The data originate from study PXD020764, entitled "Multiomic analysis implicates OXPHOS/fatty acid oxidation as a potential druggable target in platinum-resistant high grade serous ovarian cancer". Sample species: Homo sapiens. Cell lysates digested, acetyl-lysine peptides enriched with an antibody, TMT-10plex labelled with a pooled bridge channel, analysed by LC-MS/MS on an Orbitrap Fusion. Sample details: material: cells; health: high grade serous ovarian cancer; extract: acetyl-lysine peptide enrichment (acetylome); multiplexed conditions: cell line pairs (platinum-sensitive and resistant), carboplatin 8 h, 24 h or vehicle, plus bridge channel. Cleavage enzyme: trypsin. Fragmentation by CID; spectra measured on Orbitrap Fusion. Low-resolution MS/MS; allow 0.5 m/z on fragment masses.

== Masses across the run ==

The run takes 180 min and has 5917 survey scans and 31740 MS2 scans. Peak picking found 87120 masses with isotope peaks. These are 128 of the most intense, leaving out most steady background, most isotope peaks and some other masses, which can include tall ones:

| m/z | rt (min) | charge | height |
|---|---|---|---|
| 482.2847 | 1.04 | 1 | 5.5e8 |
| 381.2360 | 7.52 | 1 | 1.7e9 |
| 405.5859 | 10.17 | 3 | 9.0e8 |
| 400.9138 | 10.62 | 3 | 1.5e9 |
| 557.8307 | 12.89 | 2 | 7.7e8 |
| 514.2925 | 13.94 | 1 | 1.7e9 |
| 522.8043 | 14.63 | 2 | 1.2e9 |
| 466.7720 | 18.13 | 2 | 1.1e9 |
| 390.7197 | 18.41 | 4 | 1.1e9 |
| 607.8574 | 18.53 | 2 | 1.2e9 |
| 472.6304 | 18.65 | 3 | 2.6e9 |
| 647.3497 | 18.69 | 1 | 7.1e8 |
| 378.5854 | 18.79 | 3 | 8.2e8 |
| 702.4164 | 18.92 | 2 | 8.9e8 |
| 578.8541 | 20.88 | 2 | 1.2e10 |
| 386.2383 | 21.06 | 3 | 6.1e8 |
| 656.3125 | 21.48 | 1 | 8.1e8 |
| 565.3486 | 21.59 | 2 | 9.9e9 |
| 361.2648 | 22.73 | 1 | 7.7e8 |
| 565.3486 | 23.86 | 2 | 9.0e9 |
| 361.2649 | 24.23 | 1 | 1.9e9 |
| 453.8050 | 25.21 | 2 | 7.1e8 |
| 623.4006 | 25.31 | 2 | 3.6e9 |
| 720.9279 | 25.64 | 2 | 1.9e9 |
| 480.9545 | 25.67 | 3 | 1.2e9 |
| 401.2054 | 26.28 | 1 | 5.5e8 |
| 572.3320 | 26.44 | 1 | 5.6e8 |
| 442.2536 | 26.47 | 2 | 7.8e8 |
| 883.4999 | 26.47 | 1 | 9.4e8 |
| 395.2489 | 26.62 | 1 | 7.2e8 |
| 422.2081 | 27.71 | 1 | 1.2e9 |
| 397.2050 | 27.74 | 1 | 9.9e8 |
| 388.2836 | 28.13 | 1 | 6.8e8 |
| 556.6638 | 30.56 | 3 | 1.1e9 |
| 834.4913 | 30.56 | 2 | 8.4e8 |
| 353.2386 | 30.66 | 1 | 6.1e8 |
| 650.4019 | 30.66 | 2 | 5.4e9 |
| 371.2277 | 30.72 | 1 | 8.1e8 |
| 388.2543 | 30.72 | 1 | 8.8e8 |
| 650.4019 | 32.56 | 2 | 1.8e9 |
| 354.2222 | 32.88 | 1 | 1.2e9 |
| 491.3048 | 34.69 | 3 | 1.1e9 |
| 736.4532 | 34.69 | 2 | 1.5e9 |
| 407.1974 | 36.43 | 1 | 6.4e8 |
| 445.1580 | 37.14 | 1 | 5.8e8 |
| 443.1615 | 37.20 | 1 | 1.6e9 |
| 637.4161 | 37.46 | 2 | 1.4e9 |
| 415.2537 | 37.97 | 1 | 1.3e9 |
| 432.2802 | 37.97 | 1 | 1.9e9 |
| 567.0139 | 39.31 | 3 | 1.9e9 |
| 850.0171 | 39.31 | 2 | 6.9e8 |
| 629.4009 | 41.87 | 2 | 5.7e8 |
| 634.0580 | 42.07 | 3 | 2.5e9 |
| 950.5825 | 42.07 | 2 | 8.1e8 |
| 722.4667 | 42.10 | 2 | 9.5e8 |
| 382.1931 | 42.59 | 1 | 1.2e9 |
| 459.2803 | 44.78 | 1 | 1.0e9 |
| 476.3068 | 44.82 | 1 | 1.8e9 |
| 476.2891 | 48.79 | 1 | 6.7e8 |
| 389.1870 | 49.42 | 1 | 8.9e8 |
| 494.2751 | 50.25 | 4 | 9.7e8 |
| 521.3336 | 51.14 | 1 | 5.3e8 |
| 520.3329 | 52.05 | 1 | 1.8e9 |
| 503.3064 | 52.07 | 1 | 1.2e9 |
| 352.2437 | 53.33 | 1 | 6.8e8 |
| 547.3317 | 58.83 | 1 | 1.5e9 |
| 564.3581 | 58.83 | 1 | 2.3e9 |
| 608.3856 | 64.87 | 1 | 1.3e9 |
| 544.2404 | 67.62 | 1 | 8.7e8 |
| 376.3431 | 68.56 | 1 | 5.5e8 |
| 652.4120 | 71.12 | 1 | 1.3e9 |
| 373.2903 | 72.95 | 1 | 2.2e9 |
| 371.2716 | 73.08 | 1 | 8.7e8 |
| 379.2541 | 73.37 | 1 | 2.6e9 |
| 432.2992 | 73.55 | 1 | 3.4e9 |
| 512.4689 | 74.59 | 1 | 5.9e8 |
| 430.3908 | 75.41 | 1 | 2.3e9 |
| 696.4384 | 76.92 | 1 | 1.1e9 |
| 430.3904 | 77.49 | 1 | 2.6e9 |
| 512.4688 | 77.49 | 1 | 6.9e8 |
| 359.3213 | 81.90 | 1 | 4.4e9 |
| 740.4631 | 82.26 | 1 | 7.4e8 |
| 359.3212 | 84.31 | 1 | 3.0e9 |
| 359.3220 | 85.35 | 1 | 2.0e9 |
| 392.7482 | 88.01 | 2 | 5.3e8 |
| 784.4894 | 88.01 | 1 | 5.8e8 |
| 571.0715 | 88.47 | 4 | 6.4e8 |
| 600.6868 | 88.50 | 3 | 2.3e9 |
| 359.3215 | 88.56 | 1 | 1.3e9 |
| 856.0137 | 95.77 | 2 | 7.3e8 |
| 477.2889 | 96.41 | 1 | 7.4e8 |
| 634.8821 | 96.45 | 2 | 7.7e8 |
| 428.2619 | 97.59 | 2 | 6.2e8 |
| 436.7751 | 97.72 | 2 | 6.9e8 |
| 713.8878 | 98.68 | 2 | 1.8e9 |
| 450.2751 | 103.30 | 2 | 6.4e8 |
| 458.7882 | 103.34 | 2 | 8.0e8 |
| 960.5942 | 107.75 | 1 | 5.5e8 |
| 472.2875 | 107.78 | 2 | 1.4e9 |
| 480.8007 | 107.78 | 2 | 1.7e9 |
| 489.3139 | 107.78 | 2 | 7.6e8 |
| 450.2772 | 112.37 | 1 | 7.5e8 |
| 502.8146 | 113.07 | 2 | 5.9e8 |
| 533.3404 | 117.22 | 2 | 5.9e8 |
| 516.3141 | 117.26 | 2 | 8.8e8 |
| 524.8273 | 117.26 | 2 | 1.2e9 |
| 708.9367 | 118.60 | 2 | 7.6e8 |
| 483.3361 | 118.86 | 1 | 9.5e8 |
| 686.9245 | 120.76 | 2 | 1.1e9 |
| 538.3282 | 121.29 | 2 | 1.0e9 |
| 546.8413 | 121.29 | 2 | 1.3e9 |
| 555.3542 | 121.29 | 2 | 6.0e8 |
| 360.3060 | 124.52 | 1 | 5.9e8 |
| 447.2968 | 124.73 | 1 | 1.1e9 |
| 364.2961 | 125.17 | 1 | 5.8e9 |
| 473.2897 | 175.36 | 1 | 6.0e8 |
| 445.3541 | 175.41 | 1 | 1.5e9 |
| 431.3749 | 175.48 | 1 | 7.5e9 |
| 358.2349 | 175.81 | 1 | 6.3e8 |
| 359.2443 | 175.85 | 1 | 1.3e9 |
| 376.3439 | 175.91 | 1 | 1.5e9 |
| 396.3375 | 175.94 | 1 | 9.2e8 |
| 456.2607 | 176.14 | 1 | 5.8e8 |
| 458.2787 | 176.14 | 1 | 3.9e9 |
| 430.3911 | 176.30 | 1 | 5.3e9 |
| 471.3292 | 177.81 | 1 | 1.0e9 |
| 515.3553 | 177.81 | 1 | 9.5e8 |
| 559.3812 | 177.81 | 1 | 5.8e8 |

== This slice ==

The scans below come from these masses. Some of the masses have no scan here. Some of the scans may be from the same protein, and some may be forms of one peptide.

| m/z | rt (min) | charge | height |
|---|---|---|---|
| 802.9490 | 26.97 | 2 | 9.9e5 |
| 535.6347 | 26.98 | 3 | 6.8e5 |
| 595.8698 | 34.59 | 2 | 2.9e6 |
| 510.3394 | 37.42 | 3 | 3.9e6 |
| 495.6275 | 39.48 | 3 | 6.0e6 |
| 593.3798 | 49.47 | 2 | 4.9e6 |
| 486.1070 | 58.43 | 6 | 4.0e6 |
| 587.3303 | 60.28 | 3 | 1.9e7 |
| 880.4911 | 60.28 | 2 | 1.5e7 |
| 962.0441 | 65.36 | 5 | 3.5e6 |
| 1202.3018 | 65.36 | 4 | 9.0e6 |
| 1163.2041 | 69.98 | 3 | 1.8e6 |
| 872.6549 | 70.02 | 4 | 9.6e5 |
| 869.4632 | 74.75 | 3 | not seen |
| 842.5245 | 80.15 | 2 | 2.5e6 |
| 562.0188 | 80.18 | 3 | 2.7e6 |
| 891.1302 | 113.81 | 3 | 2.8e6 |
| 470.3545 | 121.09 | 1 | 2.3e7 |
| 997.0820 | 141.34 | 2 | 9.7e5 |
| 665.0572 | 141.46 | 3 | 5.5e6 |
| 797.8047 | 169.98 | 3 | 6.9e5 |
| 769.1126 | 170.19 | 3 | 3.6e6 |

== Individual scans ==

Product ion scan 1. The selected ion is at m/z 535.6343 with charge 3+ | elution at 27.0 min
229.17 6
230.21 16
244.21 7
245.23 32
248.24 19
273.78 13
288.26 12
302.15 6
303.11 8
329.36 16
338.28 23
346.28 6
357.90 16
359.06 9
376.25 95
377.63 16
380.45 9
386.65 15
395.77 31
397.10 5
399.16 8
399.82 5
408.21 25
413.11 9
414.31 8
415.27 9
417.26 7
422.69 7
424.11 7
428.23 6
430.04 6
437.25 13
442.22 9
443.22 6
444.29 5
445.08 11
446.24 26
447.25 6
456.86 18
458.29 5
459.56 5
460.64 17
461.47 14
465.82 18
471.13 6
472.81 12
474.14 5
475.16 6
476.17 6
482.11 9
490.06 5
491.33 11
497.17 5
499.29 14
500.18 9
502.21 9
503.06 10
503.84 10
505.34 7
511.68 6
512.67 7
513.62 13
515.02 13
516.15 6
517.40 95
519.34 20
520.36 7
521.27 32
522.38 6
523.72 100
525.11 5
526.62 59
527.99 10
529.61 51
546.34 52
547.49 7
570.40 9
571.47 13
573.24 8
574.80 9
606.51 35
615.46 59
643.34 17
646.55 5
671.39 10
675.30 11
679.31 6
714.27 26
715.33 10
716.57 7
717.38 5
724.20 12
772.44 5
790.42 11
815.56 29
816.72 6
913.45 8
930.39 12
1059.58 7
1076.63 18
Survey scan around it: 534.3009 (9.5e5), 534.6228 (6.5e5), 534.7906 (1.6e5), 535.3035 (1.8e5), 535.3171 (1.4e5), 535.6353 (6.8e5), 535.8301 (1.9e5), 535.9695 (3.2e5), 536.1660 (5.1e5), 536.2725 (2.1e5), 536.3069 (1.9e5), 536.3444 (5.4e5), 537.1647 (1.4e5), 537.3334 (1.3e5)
Candidate: [+229.1629]-VEGQATDEK[+42.0106]K[+229.1629]
Confidence: high, 99%
Ion assignments: 376.25 -> y1, 615.46 -> b9++, 546.34 -> y2, 529.61 -> prec-H2O+++, 606.51 -> b9-H2O++, 521.27 -> b8-H2O++, 395.77 -> y4++, 815.56 -> b6, 446.24 -> y5++, 408.21 -> b6++, 338.28 -> y3++, 456.86 -> b7-H2O++, 465.82 -> b7++, 643.34 -> b4, 357.90 -> b5++, 273.78 -> y2++, 930.39 -> b7, 675.30 -> y3, 790.42 -> y4, 574.80 -> y8++, 399.16 -> b6-H2O++, 547.49 -> y2 M+1, 1059.58 -> b8, 816.72 -> b6 M+1, 772.44 -> y4-H2O, 458.29 -> b2

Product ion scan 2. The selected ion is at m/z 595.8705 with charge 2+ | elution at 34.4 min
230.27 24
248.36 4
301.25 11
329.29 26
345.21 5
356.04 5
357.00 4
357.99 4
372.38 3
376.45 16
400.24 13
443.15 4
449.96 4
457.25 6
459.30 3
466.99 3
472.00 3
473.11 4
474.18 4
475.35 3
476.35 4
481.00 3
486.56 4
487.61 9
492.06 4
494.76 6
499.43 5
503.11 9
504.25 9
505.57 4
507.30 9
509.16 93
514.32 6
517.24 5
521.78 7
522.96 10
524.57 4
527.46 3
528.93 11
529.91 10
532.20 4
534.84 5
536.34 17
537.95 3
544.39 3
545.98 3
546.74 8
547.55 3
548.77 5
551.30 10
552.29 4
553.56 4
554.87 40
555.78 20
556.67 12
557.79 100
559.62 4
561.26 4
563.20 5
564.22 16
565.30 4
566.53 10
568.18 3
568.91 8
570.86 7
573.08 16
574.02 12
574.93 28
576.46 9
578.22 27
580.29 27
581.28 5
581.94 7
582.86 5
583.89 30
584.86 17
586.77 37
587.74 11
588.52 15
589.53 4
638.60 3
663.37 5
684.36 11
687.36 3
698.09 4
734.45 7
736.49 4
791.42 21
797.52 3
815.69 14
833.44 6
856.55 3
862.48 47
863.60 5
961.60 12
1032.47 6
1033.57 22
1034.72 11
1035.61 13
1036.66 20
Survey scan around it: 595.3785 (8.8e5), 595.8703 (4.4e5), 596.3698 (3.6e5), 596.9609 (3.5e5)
Candidate: [+229.1629]-VAGGK[+42.0106]MK[+229.1629]
Confidence: high, 98%
Ion assignments: 862.48 -> y6, 586.77 -> prec-H2O++, 329.29 -> b1, 791.42 -> y5, 376.45 -> y1, 400.24 -> b2, 684.36 -> b5, 301.25 -> a1, 507.30 -> y2, 734.45 -> y4, 514.32 -> b4, 457.25 -> b3, 863.60 -> y6 M+1, 797.52 -> b6-H2O, 372.38 -> a2

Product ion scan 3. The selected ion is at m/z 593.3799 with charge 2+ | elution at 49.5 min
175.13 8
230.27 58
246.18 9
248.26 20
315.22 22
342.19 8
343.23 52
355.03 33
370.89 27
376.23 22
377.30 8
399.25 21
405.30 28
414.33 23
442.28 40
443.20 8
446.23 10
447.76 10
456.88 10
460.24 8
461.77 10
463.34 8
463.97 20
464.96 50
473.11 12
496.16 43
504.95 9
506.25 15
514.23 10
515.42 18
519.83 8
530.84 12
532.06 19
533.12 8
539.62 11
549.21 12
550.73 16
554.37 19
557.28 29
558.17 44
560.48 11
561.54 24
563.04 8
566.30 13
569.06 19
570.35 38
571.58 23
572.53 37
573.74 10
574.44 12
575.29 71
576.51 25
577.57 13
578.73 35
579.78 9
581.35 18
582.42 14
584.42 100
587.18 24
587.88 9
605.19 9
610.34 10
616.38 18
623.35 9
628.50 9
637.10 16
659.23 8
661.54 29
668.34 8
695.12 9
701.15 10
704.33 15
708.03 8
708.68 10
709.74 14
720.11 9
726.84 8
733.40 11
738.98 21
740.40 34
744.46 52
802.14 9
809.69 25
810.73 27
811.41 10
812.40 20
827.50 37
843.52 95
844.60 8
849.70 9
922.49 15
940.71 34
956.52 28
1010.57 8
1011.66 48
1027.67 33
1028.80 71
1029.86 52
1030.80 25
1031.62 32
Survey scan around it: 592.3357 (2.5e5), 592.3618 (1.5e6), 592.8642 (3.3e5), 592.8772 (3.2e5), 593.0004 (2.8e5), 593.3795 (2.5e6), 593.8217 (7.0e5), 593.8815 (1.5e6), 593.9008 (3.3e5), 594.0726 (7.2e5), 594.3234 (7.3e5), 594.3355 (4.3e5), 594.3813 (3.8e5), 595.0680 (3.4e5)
Candidate: [+229.1629]-LVQK[+42.0106]SLAR
Confidence: high, 99%
Ion assignments: 584.42 -> prec-H2O++, 843.52 -> y7, 744.46 -> y6, 343.23 -> b1, 1011.66 -> b7, 442.28 -> b2, 570.35 -> b3, 827.50 -> b5, 940.71 -> b6, 740.40 -> b4, 414.33 -> a2, 315.22 -> a1, 616.38 -> y5, 446.23 -> y4, 246.18 -> y2, 844.60 -> y7 M+1, 342.19 -> y3-NH3, 443.20 -> b2 M+1, 175.13 -> y1

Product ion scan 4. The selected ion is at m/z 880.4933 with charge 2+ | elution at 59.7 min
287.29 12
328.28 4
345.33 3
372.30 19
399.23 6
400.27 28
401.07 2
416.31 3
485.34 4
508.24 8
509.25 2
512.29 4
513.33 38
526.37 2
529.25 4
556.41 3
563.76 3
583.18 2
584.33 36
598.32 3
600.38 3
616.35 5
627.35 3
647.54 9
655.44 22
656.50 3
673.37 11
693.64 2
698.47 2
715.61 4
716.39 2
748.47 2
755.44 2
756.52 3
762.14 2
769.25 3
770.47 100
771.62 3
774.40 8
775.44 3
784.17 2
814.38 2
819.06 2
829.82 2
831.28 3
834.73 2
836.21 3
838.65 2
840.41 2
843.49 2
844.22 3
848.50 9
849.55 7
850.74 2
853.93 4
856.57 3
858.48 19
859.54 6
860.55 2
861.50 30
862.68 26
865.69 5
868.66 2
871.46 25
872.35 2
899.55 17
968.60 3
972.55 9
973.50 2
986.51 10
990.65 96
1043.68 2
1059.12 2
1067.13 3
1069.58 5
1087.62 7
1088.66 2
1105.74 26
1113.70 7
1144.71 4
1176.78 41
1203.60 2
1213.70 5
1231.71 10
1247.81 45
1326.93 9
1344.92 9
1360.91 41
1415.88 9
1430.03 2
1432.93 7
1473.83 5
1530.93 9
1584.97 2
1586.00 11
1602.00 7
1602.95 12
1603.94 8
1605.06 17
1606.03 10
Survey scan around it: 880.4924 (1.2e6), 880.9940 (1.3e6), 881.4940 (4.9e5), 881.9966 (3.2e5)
Candidate: [+229.1629]-GILAADESTGSIAK[+42.0106]R
Confidence: high, 99%
Ion assignments: 770.47 -> b6, 990.65 -> y9, 1247.81 -> y12, 1176.78 -> y11, 1360.91 -> y13, 513.33 -> b3, 584.33 -> b4, 861.50 -> y8, 400.27 -> b2, 1105.74 -> y10, 871.46 -> prec-H2O++, 655.44 -> b5, 372.30 -> a2, 899.55 -> b7, 287.29 -> b1, 673.37 -> y6, 1586.00 -> b14, 986.51 -> b8, 1231.71 -> b11, 972.55 -> y9-H2O, 1415.88 -> b13, 1326.93 -> b12-H2O, 1344.92 -> b12, 774.40 -> y7, 399.23 -> y3-NH3, 1473.83 -> y14, 1213.70 -> b11-H2O, 616.35 -> y5, 1069.58 -> b9-H2O, 485.34 -> a3, 1144.71 -> b10, 328.28 -> y2-NH3, 529.25 -> y4, 512.29 -> y4-NH3, 345.33 -> y2, 756.52 -> y7-H2O, 556.41 -> a4, 968.60 -> b8-H2O, 416.31 -> y3, 598.32 -> y5-H2O, 771.62 -> b6 M+1, 627.35 -> a5, 775.44 -> y7 M+1, 401.07 -> b2 M+1, 843.49 -> y8-H2O

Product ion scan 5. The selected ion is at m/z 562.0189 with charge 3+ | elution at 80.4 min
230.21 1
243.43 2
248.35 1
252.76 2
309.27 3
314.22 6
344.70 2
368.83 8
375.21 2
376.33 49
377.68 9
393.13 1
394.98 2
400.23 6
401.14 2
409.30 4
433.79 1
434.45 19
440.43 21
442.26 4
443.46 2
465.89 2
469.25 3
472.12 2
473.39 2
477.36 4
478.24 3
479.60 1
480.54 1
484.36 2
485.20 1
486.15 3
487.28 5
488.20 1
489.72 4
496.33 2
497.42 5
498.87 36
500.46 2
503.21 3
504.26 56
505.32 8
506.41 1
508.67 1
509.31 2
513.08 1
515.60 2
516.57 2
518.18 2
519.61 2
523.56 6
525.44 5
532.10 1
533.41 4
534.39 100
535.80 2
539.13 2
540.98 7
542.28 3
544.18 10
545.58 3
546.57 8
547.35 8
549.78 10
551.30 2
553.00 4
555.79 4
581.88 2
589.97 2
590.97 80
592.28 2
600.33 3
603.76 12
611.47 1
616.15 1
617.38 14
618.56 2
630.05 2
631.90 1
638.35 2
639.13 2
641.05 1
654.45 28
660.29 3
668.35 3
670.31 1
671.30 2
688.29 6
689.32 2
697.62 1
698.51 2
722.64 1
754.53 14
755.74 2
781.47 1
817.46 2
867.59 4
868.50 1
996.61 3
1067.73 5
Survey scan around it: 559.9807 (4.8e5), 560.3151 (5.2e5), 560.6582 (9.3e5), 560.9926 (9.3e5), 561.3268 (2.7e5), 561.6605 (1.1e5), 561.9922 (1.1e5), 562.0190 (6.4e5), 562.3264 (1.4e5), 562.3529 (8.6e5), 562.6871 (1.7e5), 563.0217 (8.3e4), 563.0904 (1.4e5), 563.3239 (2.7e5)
Candidate: [+229.1629]-VAPSK[+42.0106]LEALQK[+229.1629]
Confidence: high, 99%
Ion assignments: 534.39 -> b8++, 590.97 -> b9++, 504.26 -> y2, 376.33 -> y1, 498.87 -> b7++, 434.45 -> b6++, 754.53 -> b5, 617.38 -> y3, 377.68 -> b5++, 505.32 -> y2 M+1, 688.29 -> y4, 400.23 -> b2, 497.42 -> b3, 1067.73 -> b8, 487.28 -> y2-NH3, 409.30 -> y5++, 867.59 -> b6, 469.25 -> a3, 600.33 -> y3-NH3, 996.61 -> b7, 817.46 -> y5, 689.32 -> y4 M+1, 618.56 -> y3 M+1, 401.14 -> b2 M+1, 488.20 -> y2-NH3 M+1, 868.50 -> b6 M+1

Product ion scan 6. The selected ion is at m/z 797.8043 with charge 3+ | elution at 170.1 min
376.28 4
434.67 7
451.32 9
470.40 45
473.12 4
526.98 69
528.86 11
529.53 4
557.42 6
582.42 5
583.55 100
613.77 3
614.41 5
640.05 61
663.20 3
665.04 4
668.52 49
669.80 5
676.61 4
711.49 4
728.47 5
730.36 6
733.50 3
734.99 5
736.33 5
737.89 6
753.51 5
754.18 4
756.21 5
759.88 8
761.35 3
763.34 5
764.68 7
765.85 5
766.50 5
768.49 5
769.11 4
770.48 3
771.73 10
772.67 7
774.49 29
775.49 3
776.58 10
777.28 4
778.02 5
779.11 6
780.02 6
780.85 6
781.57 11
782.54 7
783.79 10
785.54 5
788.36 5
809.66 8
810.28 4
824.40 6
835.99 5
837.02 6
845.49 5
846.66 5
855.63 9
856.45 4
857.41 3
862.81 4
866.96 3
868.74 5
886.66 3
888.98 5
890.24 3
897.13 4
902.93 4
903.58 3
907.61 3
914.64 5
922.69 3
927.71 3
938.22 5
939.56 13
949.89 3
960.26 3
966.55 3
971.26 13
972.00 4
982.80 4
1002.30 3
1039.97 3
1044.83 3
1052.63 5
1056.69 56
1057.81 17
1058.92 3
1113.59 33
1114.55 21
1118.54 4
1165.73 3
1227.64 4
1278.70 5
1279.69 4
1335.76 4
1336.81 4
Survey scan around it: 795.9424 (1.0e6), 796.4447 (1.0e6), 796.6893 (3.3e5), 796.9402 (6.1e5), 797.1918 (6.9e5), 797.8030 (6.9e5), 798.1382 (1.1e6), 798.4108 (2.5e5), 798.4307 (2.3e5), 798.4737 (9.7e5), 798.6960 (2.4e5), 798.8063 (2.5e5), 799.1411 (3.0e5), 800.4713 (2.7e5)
Candidate: [+229.1629]-PTGGVGAVALLIGPNAPLIFER
Confidence: high, 99%
Ion assignments: 583.55 -> b11++, 526.98 -> b10++, 640.05 -> b12++, 1056.69 -> y9, 668.52 -> b13++, 470.40 -> b9++, 1113.59 -> y10, 774.49 -> y6, 1114.55 -> y10 M+1, 1057.81 -> y9 M+1, 971.26 -> b19++, 939.56 -> b9, 528.86 -> y9++, 451.32 -> y3, 809.66 -> b16++, 1052.63 -> b10, 845.49 -> y7, 1335.76 -> b13, 1336.81 -> b13 M+1, 1165.73 -> b11, 775.49 -> y6 M+1

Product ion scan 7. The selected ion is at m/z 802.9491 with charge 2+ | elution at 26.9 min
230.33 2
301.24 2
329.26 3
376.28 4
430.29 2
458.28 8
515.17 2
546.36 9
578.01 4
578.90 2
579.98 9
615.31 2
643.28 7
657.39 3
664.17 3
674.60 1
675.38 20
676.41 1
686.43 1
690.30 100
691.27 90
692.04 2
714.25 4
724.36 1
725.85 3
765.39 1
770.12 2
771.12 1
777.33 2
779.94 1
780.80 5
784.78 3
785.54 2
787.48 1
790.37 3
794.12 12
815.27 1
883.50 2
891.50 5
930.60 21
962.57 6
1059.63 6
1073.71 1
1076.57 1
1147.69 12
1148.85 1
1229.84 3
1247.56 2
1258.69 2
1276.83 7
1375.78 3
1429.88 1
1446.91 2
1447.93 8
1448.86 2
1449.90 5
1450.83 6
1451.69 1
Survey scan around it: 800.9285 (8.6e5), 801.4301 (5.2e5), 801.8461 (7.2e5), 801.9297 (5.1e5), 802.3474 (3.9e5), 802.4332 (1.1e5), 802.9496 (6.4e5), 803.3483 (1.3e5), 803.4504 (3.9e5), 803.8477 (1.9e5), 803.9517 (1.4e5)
Same neutral mass as scan 1, at another charge and at about the same time. Recurring here: that scan's b2, b4, b7, b8, y1, y2, y3 and y4.
Candidate: [+229.1629]-VEGQATDEK[+42.0106]K[+229.1629]
Confidence: high, 99%
Ion assignments: 930.60 -> b7, 675.38 -> y3, 794.12 -> prec-H2O++, 1147.69 -> y8, 546.36 -> y2, 458.28 -> b2, 1276.83 -> y9, 643.28 -> b4, 962.57 -> y6, 1059.63 -> b8, 891.50 -> y5, 714.25 -> b5, 376.28 -> y1, 329.26 -> b1, 790.37 -> y4, 1229.84 -> b9, 657.39 -> y3-H2O, 515.17 -> b3, 301.24 -> a1, 676.41 -> y3 M+1, 1148.85 -> y8 M+1

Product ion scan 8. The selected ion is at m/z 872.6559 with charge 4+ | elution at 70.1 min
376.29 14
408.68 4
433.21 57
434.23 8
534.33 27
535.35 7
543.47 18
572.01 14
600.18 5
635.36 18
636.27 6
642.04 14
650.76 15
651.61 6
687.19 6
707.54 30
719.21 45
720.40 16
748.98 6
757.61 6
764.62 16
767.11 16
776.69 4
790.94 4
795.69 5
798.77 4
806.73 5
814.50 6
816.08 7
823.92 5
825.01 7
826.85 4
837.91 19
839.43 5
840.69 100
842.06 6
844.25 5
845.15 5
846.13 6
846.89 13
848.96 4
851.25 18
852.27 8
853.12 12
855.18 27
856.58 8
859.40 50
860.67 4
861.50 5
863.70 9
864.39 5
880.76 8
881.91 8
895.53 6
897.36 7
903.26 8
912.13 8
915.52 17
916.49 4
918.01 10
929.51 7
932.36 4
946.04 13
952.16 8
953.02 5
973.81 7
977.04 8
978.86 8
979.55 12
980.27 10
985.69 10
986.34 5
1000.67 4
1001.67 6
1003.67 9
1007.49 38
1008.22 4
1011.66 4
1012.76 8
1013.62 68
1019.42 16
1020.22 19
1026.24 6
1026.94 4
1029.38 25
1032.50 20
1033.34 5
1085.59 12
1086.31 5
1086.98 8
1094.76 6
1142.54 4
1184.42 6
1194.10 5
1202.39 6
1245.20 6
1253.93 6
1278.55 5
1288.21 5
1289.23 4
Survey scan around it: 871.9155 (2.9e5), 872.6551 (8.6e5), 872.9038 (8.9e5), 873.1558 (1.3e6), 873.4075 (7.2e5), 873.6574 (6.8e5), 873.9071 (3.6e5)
Candidate: [+229.1629]-DSESAPVK[+42.0106]GGTMTDLDEQEDESMETTGK[+229.1629]
Confidence: high, 99%
Ion assignments: 433.21 -> y2, 719.21 -> b5, 534.33 -> y3, 1029.38 -> y16++, 635.36 -> y4, 543.47 -> b8++, 915.52 -> b7, 720.40 -> b5 M+1, 764.62 -> y5, 767.11 -> b13++, 650.76 -> b11++, 376.29 -> y1, 572.01 -> b9++, 1085.59 -> b8, 978.86 -> y15++, 434.23 -> y2 M+1, 535.35 -> y3 M+1, 895.53 -> y6, 636.27 -> y4 M+1, 1142.54 -> b9, 916.49 -> b7 M+1

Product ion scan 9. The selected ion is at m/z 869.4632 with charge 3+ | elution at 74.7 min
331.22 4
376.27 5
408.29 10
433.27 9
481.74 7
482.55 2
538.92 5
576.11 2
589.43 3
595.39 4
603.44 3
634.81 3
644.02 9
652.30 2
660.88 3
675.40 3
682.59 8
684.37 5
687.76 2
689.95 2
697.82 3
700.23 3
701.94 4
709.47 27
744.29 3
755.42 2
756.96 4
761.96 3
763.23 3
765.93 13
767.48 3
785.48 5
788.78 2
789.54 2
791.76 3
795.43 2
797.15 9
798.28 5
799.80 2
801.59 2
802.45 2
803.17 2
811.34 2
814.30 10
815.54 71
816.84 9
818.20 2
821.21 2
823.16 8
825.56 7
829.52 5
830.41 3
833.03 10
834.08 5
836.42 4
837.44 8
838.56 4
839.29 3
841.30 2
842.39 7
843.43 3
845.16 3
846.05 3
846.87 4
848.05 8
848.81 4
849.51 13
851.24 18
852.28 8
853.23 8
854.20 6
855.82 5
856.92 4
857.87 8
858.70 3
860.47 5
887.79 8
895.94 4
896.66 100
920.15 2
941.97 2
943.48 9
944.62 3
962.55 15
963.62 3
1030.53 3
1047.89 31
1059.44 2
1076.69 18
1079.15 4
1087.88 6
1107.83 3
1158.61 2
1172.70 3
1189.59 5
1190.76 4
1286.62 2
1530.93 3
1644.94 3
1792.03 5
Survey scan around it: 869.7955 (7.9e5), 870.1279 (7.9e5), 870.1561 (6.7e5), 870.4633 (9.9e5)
Candidate: [+229.1629]-TPQQTSASQQMLNFPDK[+42.0106]GK[+229.1629]
Confidence: high, 99%
Ion assignments: 896.66 -> b14++, 815.54 -> y5, 709.47 -> b11++, 1076.69 -> y7, 962.55 -> y6, 765.93 -> b12++, 408.29 -> y5++, 814.30 -> b13-H2O++ or b13-NH3++, 644.02 -> b10++, 943.48 -> b7, 433.27 -> y2, 887.79 -> b14-H2O++ or b14-NH3++, 481.74 -> y6++, 376.27 -> y1, 785.48 -> b5, 1189.59 -> y8, 684.37 -> b4, 1792.03 -> b14, 1190.76 -> y8 M+1, 331.22 -> b1, 595.39 -> y8++, 603.44 -> y3, 767.48 -> b5-H2O, 963.62 -> y6 M+1, 660.88 -> y9++, 1030.53 -> b8, 1172.70 -> y8-NH3, 1644.94 -> b13, 1286.62 -> b10, 1158.61 -> b9

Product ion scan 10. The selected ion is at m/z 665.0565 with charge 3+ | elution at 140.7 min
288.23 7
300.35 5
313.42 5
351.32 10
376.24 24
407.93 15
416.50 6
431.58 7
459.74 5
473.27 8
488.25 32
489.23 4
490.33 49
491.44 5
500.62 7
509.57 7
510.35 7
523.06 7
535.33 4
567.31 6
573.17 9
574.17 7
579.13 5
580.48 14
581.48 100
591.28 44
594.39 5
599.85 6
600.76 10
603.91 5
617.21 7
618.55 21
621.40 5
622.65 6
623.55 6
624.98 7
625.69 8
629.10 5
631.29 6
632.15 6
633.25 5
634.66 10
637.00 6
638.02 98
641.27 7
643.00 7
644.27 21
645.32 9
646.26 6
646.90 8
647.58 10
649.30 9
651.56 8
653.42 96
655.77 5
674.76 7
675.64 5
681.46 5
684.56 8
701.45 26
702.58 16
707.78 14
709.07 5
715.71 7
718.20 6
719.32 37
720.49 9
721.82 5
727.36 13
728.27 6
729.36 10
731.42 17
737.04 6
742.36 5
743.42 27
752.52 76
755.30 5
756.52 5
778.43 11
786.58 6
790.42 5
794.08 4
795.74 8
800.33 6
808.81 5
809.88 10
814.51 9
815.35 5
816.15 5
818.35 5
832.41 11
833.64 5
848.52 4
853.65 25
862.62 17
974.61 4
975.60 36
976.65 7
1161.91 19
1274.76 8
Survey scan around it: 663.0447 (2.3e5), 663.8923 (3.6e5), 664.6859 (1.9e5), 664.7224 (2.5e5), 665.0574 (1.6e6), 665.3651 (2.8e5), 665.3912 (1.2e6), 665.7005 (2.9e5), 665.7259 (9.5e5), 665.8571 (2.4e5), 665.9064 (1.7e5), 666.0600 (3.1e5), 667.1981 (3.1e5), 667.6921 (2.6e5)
Candidate: [+229.1629]-LTSTVMLWLQTNK[+229.1629]
Confidence: high, 99%
Ion assignments: 581.48 -> b8++, 638.02 -> b9++, 752.52 -> b11++, 490.33 -> y2, 591.28 -> y3, 719.32 -> y4, 975.60 -> b7, 488.25 -> b7++, 743.42 -> b11-H2O++, 701.45 -> y4-H2O, 376.24 -> y1, 731.42 -> b5, 862.62 -> b6, 702.58 -> y4-H2O M+1, 832.41 -> y5, 809.88 -> b12++, 720.49 -> y4 M+1, 814.51 -> y5-H2O, 1274.76 -> b9, 976.65 -> b7 M+1, 491.44 -> y2 M+1, 815.35 -> y5-H2O M+1, 681.46 -> y9++

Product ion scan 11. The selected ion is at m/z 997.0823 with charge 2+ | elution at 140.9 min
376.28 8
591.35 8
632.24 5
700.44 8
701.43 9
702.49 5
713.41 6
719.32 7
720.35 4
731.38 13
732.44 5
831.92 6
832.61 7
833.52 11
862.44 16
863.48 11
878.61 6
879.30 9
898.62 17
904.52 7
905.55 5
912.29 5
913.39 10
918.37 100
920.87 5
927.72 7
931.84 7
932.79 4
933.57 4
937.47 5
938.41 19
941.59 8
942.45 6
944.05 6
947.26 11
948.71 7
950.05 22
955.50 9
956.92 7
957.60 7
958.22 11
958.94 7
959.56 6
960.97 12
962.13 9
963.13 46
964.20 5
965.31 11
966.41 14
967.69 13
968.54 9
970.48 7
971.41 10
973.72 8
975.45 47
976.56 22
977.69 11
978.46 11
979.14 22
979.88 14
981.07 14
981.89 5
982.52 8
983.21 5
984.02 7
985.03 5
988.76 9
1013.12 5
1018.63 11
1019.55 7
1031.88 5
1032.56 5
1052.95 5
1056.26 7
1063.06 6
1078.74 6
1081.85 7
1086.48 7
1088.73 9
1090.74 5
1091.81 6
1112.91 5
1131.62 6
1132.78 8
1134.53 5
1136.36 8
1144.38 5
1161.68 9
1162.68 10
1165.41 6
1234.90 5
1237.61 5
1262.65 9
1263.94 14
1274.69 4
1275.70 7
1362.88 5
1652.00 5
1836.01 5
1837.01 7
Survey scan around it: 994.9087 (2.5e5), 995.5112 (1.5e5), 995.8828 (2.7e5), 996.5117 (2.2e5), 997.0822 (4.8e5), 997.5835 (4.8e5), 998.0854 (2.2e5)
The same neutral mass as scan 10, at another charge and at about the same time. The peaks in common include that scan's b5, b6, b7, b9, y1, y3, y4 and y5.
Candidate: [+229.1629]-LTSTVMLWLQTNK[+229.1629]
Confidence: fairly high, 90%
Ion assignments: 975.45 -> b7, 976.56 -> b7 M+1, 862.44 -> b6, 731.38 -> b5, 1018.63 -> y6, 863.48 -> b6 M+1, 701.43 -> y4-H2O, 1161.68 -> b8, 1262.65 -> y8, 376.28 -> y1, 591.35 -> y3, 719.32 -> y4, 1019.55 -> y6 M+1, 957.60 -> b7-H2O, 832.61 -> y5, 713.41 -> b5-H2O, 1131.62 -> y7, 732.44 -> b5 M+1, 632.24 -> b4, 1274.69 -> b9

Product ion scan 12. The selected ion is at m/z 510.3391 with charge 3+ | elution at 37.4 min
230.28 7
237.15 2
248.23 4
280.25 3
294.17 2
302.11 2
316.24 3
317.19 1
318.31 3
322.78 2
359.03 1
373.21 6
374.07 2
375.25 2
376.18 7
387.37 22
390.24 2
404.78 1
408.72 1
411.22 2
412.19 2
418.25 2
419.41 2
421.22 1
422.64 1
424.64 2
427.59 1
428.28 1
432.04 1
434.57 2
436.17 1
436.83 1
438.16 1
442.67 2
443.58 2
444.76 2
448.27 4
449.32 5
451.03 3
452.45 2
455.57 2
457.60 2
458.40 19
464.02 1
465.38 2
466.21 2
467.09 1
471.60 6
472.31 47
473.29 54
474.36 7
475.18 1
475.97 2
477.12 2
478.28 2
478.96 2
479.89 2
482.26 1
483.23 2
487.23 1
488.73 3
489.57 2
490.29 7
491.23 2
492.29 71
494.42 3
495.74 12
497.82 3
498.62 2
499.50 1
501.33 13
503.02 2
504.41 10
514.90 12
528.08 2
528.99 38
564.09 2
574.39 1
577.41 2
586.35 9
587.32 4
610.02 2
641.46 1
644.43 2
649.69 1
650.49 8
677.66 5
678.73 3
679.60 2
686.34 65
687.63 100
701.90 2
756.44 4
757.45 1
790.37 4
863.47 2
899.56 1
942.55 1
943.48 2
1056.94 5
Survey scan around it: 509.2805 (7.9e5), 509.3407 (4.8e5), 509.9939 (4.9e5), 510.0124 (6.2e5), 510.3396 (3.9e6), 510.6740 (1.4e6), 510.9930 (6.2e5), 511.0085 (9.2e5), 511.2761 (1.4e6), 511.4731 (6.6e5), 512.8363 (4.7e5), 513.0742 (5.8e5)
Candidate: [+229.1629]-EVAGK[+229.1629]IPK[+229.1629]
Confidence: low, 55%
Ion assignments: 473.29 -> y2, 472.31 -> y4++ or b5++, 528.99 -> b6++, 458.40 -> b2, 501.33 -> a3 or y5++, 504.41 -> prec-H2O+++, 586.35 -> y3 or b4, 474.36 -> y2 M+1, 376.18 -> y1

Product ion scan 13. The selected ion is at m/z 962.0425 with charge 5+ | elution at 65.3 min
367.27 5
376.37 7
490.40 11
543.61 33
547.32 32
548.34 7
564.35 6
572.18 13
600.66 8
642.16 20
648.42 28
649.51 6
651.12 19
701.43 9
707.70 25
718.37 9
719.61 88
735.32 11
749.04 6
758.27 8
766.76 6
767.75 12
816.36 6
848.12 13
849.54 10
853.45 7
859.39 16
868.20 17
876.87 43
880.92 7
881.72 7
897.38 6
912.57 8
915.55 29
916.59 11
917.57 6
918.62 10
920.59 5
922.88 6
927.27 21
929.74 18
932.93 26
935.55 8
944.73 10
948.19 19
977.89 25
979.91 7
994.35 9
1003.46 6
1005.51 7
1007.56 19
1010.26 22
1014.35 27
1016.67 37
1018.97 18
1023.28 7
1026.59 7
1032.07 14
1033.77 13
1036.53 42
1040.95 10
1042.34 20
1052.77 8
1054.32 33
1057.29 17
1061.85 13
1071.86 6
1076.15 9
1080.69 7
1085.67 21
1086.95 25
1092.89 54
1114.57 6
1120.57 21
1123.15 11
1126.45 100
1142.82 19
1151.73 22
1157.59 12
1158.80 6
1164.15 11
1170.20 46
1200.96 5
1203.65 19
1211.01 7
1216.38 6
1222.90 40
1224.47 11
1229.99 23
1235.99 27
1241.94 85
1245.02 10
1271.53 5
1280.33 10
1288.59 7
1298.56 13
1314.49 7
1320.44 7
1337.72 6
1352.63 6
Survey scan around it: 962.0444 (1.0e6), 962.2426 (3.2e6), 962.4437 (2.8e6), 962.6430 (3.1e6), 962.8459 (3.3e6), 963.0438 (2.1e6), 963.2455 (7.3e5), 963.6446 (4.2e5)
Compared with scan 8, this peptide measures about 1318.58 Da heavier. Recurring here: scan 8's b5, b7, b8, b8++, b9, b9++, b11++ and y1.
Candidate: [+229.1629]-DSESAPVK[+42.0106]GGTMTDLDEQEDESMETTGK[+229.1629]DEDENSTGNK[+229.1629]
Confidence: high, 99%
Ion assignments: 719.61 -> b5, 876.87 -> y12++, 1222.90 -> y9, 543.61 -> b8++, 547.32 -> y3, 915.55 -> b7, 648.42 -> y4 or b4, 1085.67 -> b8, 927.27 -> y13++, 1042.34 -> y15++, 651.12 -> b11++, 1142.82 -> b9, 572.18 -> b9++, 848.12 -> y11++, 1157.59 -> b28+++, 916.59 -> b7 M+1, 490.40 -> y2, 735.32 -> y5, 849.54 -> y6, 701.43 -> b5-H2O, 600.66 -> b10++, 548.34 -> y3 M+1, 376.37 -> y1, 816.36 -> b6

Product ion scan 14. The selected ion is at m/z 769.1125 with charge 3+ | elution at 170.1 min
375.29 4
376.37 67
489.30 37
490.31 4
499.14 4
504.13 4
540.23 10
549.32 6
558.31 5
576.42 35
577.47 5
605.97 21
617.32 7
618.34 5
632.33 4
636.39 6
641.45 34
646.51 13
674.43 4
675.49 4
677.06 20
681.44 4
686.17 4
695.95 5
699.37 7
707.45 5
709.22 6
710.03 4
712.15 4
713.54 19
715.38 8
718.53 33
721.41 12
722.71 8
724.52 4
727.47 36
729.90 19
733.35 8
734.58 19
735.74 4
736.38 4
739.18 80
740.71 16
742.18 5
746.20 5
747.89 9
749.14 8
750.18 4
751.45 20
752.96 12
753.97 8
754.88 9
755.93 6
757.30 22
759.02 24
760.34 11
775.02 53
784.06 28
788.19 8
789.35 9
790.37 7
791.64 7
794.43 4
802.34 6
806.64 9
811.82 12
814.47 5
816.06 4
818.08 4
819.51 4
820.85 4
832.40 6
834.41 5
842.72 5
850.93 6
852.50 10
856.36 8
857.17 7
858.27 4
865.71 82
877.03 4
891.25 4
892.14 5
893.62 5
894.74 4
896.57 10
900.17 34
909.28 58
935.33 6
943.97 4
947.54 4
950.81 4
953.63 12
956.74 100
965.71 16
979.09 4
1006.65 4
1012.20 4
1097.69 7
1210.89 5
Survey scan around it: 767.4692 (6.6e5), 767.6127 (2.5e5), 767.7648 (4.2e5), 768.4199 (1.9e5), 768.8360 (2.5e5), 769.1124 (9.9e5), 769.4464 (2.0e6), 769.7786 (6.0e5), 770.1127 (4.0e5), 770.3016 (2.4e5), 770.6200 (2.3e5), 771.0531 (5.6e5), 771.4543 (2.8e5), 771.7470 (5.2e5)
Candidate: [+229.1629]-IGVFSYGSGLAATLYSLK[+229.1629]
Confidence: high, 99%
Ion assignments: 956.74 -> b17-H2O++, 865.71 -> b15++, 376.37 -> y1, 909.28 -> b16++, 775.02 -> b14-H2O++, 489.30 -> y2, 727.47 -> b13++, 576.42 -> y3, 900.17 -> b16-H2O++, 641.45 -> b11++, 718.53 -> b13-H2O++, 784.06 -> b14++, 605.97 -> b10++, 677.06 -> y11++ or b12++, 965.71 -> b17++, 646.51 -> b4, 953.63 -> y6 or b7, 721.41 -> y4-H2O, 896.57 -> b6, 852.50 -> y5, 733.35 -> b5, 715.38 -> b5-H2O, 1097.69 -> b9, 577.47 -> y3 M+1, 1006.65 -> y7-H2O, 490.31 -> y2 M+1

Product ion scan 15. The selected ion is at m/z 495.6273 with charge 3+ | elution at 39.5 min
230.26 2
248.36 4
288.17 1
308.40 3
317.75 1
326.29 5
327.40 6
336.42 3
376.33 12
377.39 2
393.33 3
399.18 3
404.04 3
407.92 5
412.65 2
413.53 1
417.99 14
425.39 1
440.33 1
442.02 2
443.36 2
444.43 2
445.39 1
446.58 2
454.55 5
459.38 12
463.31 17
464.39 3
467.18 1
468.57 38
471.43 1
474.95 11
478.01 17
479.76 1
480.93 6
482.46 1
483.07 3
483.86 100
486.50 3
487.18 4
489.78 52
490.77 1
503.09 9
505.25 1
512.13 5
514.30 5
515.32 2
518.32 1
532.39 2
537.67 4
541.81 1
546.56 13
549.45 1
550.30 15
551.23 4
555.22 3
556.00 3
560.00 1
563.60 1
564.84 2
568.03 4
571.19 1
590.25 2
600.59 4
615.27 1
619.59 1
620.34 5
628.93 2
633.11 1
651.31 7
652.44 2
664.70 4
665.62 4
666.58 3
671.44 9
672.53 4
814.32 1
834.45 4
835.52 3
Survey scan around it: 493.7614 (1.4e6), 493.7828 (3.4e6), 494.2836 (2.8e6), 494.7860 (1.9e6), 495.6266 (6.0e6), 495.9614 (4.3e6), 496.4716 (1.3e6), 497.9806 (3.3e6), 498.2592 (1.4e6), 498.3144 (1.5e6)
Candidate: [+229.1629]-AVTK[+42.0106]YTSSK[+229.1629]
Confidence: medium, 65%
Ion assignments: 483.86 -> y6-H2O++, 489.78 -> prec-H2O+++, 468.57 -> b6++, 463.31 -> y2, 550.30 -> y3, 417.99 -> b5++, 546.56 -> b8-H2O++, 376.33 -> y1, 459.38 -> b6-H2O++, 671.44 -> b4, 503.09 -> b7-H2O++ or b7-NH3++, 651.31 -> y4, 326.29 -> y4++, 834.45 -> b5, 551.23 -> y3 M+1, 672.53 -> b4 M+1, 464.39 -> y2 M+1, 835.52 -> b5 M+1, 377.39 -> y1 M+1, 652.44 -> y4 M+1

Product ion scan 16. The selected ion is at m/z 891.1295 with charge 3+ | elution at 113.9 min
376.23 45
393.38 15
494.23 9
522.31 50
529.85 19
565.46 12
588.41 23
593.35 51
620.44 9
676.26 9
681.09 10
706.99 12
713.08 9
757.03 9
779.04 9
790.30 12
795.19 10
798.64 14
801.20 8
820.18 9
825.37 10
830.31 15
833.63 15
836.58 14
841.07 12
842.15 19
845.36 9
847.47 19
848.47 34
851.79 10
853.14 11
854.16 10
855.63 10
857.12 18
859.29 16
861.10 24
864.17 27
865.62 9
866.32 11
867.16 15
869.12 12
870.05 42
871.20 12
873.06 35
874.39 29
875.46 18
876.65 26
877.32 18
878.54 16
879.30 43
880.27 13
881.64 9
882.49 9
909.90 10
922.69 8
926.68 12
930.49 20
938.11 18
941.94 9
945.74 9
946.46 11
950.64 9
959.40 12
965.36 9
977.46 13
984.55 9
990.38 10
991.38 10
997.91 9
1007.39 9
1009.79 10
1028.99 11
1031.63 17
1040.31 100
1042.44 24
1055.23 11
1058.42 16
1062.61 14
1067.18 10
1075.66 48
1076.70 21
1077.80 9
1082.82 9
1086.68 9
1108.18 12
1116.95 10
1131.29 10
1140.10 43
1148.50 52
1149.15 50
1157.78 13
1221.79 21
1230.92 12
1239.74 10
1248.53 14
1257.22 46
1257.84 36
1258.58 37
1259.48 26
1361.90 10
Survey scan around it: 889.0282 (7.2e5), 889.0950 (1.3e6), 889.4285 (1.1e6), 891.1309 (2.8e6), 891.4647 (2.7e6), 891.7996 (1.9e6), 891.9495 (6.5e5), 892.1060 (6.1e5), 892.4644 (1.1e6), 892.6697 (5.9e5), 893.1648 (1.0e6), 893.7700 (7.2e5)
Candidate: [+229.1629]-YEAPWTVYAMNWSVRPDK[+229.1629]
Confidence: high, 99%
Ion assignments: 1040.31 -> y15++, 1148.50 -> b17++, 593.35 -> b3, 522.31 -> b2, 1075.66 -> y16++, 376.23 -> y1, 1140.10 -> y17++, 588.41 -> y3, 930.49 -> y6, 393.38 -> b1, 798.64 -> y11++, 977.46 -> b6, 1361.90 -> y9, 1239.74 -> b8, 494.23 -> a2

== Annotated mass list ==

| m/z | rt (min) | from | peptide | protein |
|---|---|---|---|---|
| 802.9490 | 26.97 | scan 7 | [+229.1629]-VEGQATDEK[+42.0106]K[+229.1629] | SMARCC2 |
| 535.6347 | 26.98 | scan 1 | [+229.1629]-VEGQATDEK[+42.0106]K[+229.1629] | SMARCC2 |
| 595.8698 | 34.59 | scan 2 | [+229.1629]-VAGGK[+42.0106]MK[+229.1629] | DDX47 |
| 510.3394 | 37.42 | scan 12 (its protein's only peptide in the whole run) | [+229.1629]-EVAGK[+229.1629]IPK[+229.1629] (uncertain) | TTC13, if the peptide is right (rests on one peptide) |
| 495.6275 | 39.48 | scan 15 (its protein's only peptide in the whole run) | [+229.1629]-AVTK[+42.0106]YTSSK[+229.1629] (uncertain) | H2BC4 (or a close relative), if the peptide is right (rests on one peptide) |
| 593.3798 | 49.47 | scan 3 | [+229.1629]-LVQK[+42.0106]SLAR | HMGCS1 |
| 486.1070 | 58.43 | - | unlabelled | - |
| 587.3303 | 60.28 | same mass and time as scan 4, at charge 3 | [+229.1629]-GILAADESTGSIAK[+42.0106]R | ALDOA |
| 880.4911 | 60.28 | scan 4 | [+229.1629]-GILAADESTGSIAK[+42.0106]R | ALDOA |
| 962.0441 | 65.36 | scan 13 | [+229.1629]-DSESAPVK[+42.0106]GGTMTDLDEQEDESMETTGK[+229.1629]DEDENSTGNK[+229.1629] | SMARCC2 |
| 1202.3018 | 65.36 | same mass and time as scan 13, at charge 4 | [+229.1629]-DSESAPVK[+42.0106]GGTMTDLDEQEDESMETTGK[+229.1629]DEDENSTGNK[+229.1629] | SMARCC2 |
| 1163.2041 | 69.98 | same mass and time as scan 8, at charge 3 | [+229.1629]-DSESAPVK[+42.0106]GGTMTDLDEQEDESMETTGK[+229.1629] | SMARCC2 |
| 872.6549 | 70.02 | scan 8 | [+229.1629]-DSESAPVK[+42.0106]GGTMTDLDEQEDESMETTGK[+229.1629] | SMARCC2 |
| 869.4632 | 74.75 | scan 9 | [+229.1629]-TPQQTSASQQMLNFPDK[+42.0106]GK[+229.1629] | SMARCC2 |
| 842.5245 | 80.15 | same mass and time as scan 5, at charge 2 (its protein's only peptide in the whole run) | [+229.1629]-VAPSK[+42.0106]LEALQK[+229.1629] | NELFB (rests on one peptide) |
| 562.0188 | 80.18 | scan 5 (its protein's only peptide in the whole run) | [+229.1629]-VAPSK[+42.0106]LEALQK[+229.1629] | NELFB (rests on one peptide) |
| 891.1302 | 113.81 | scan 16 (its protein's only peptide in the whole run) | [+229.1629]-YEAPWTVYAMNWSVRPDK[+229.1629] | DCAF7 (rests on one peptide) |
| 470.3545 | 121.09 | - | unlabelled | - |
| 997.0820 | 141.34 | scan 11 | [+229.1629]-LTSTVMLWLQTNK[+229.1629] | CAPZB |
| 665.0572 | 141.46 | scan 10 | [+229.1629]-LTSTVMLWLQTNK[+229.1629] | CAPZB |
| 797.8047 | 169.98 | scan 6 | [+229.1629]-PTGGVGAVALLIGPNAPLIFER | HMGCS1 |
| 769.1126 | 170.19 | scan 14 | [+229.1629]-IGVFSYGSGLAATLYSLK[+229.1629] | HMGCS1 |

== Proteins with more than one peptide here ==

- Scans 1, 7, 8, 9 and 13: 4 peptides of SWI/SNF complex subunit SMARCC2 (SMARCC2, Q8TAQ2). These scans cover residues 366-403, 548-566 and 761-770 of its 1214 residues.
- Scans 3, 6 and 14: 3 peptides of Hydroxymethylglutaryl-CoA synthase, cytoplasmic (HMGCS1, Q01581). These scans cover residues 170-191, 270-277 and 370-387 of its 520 residues.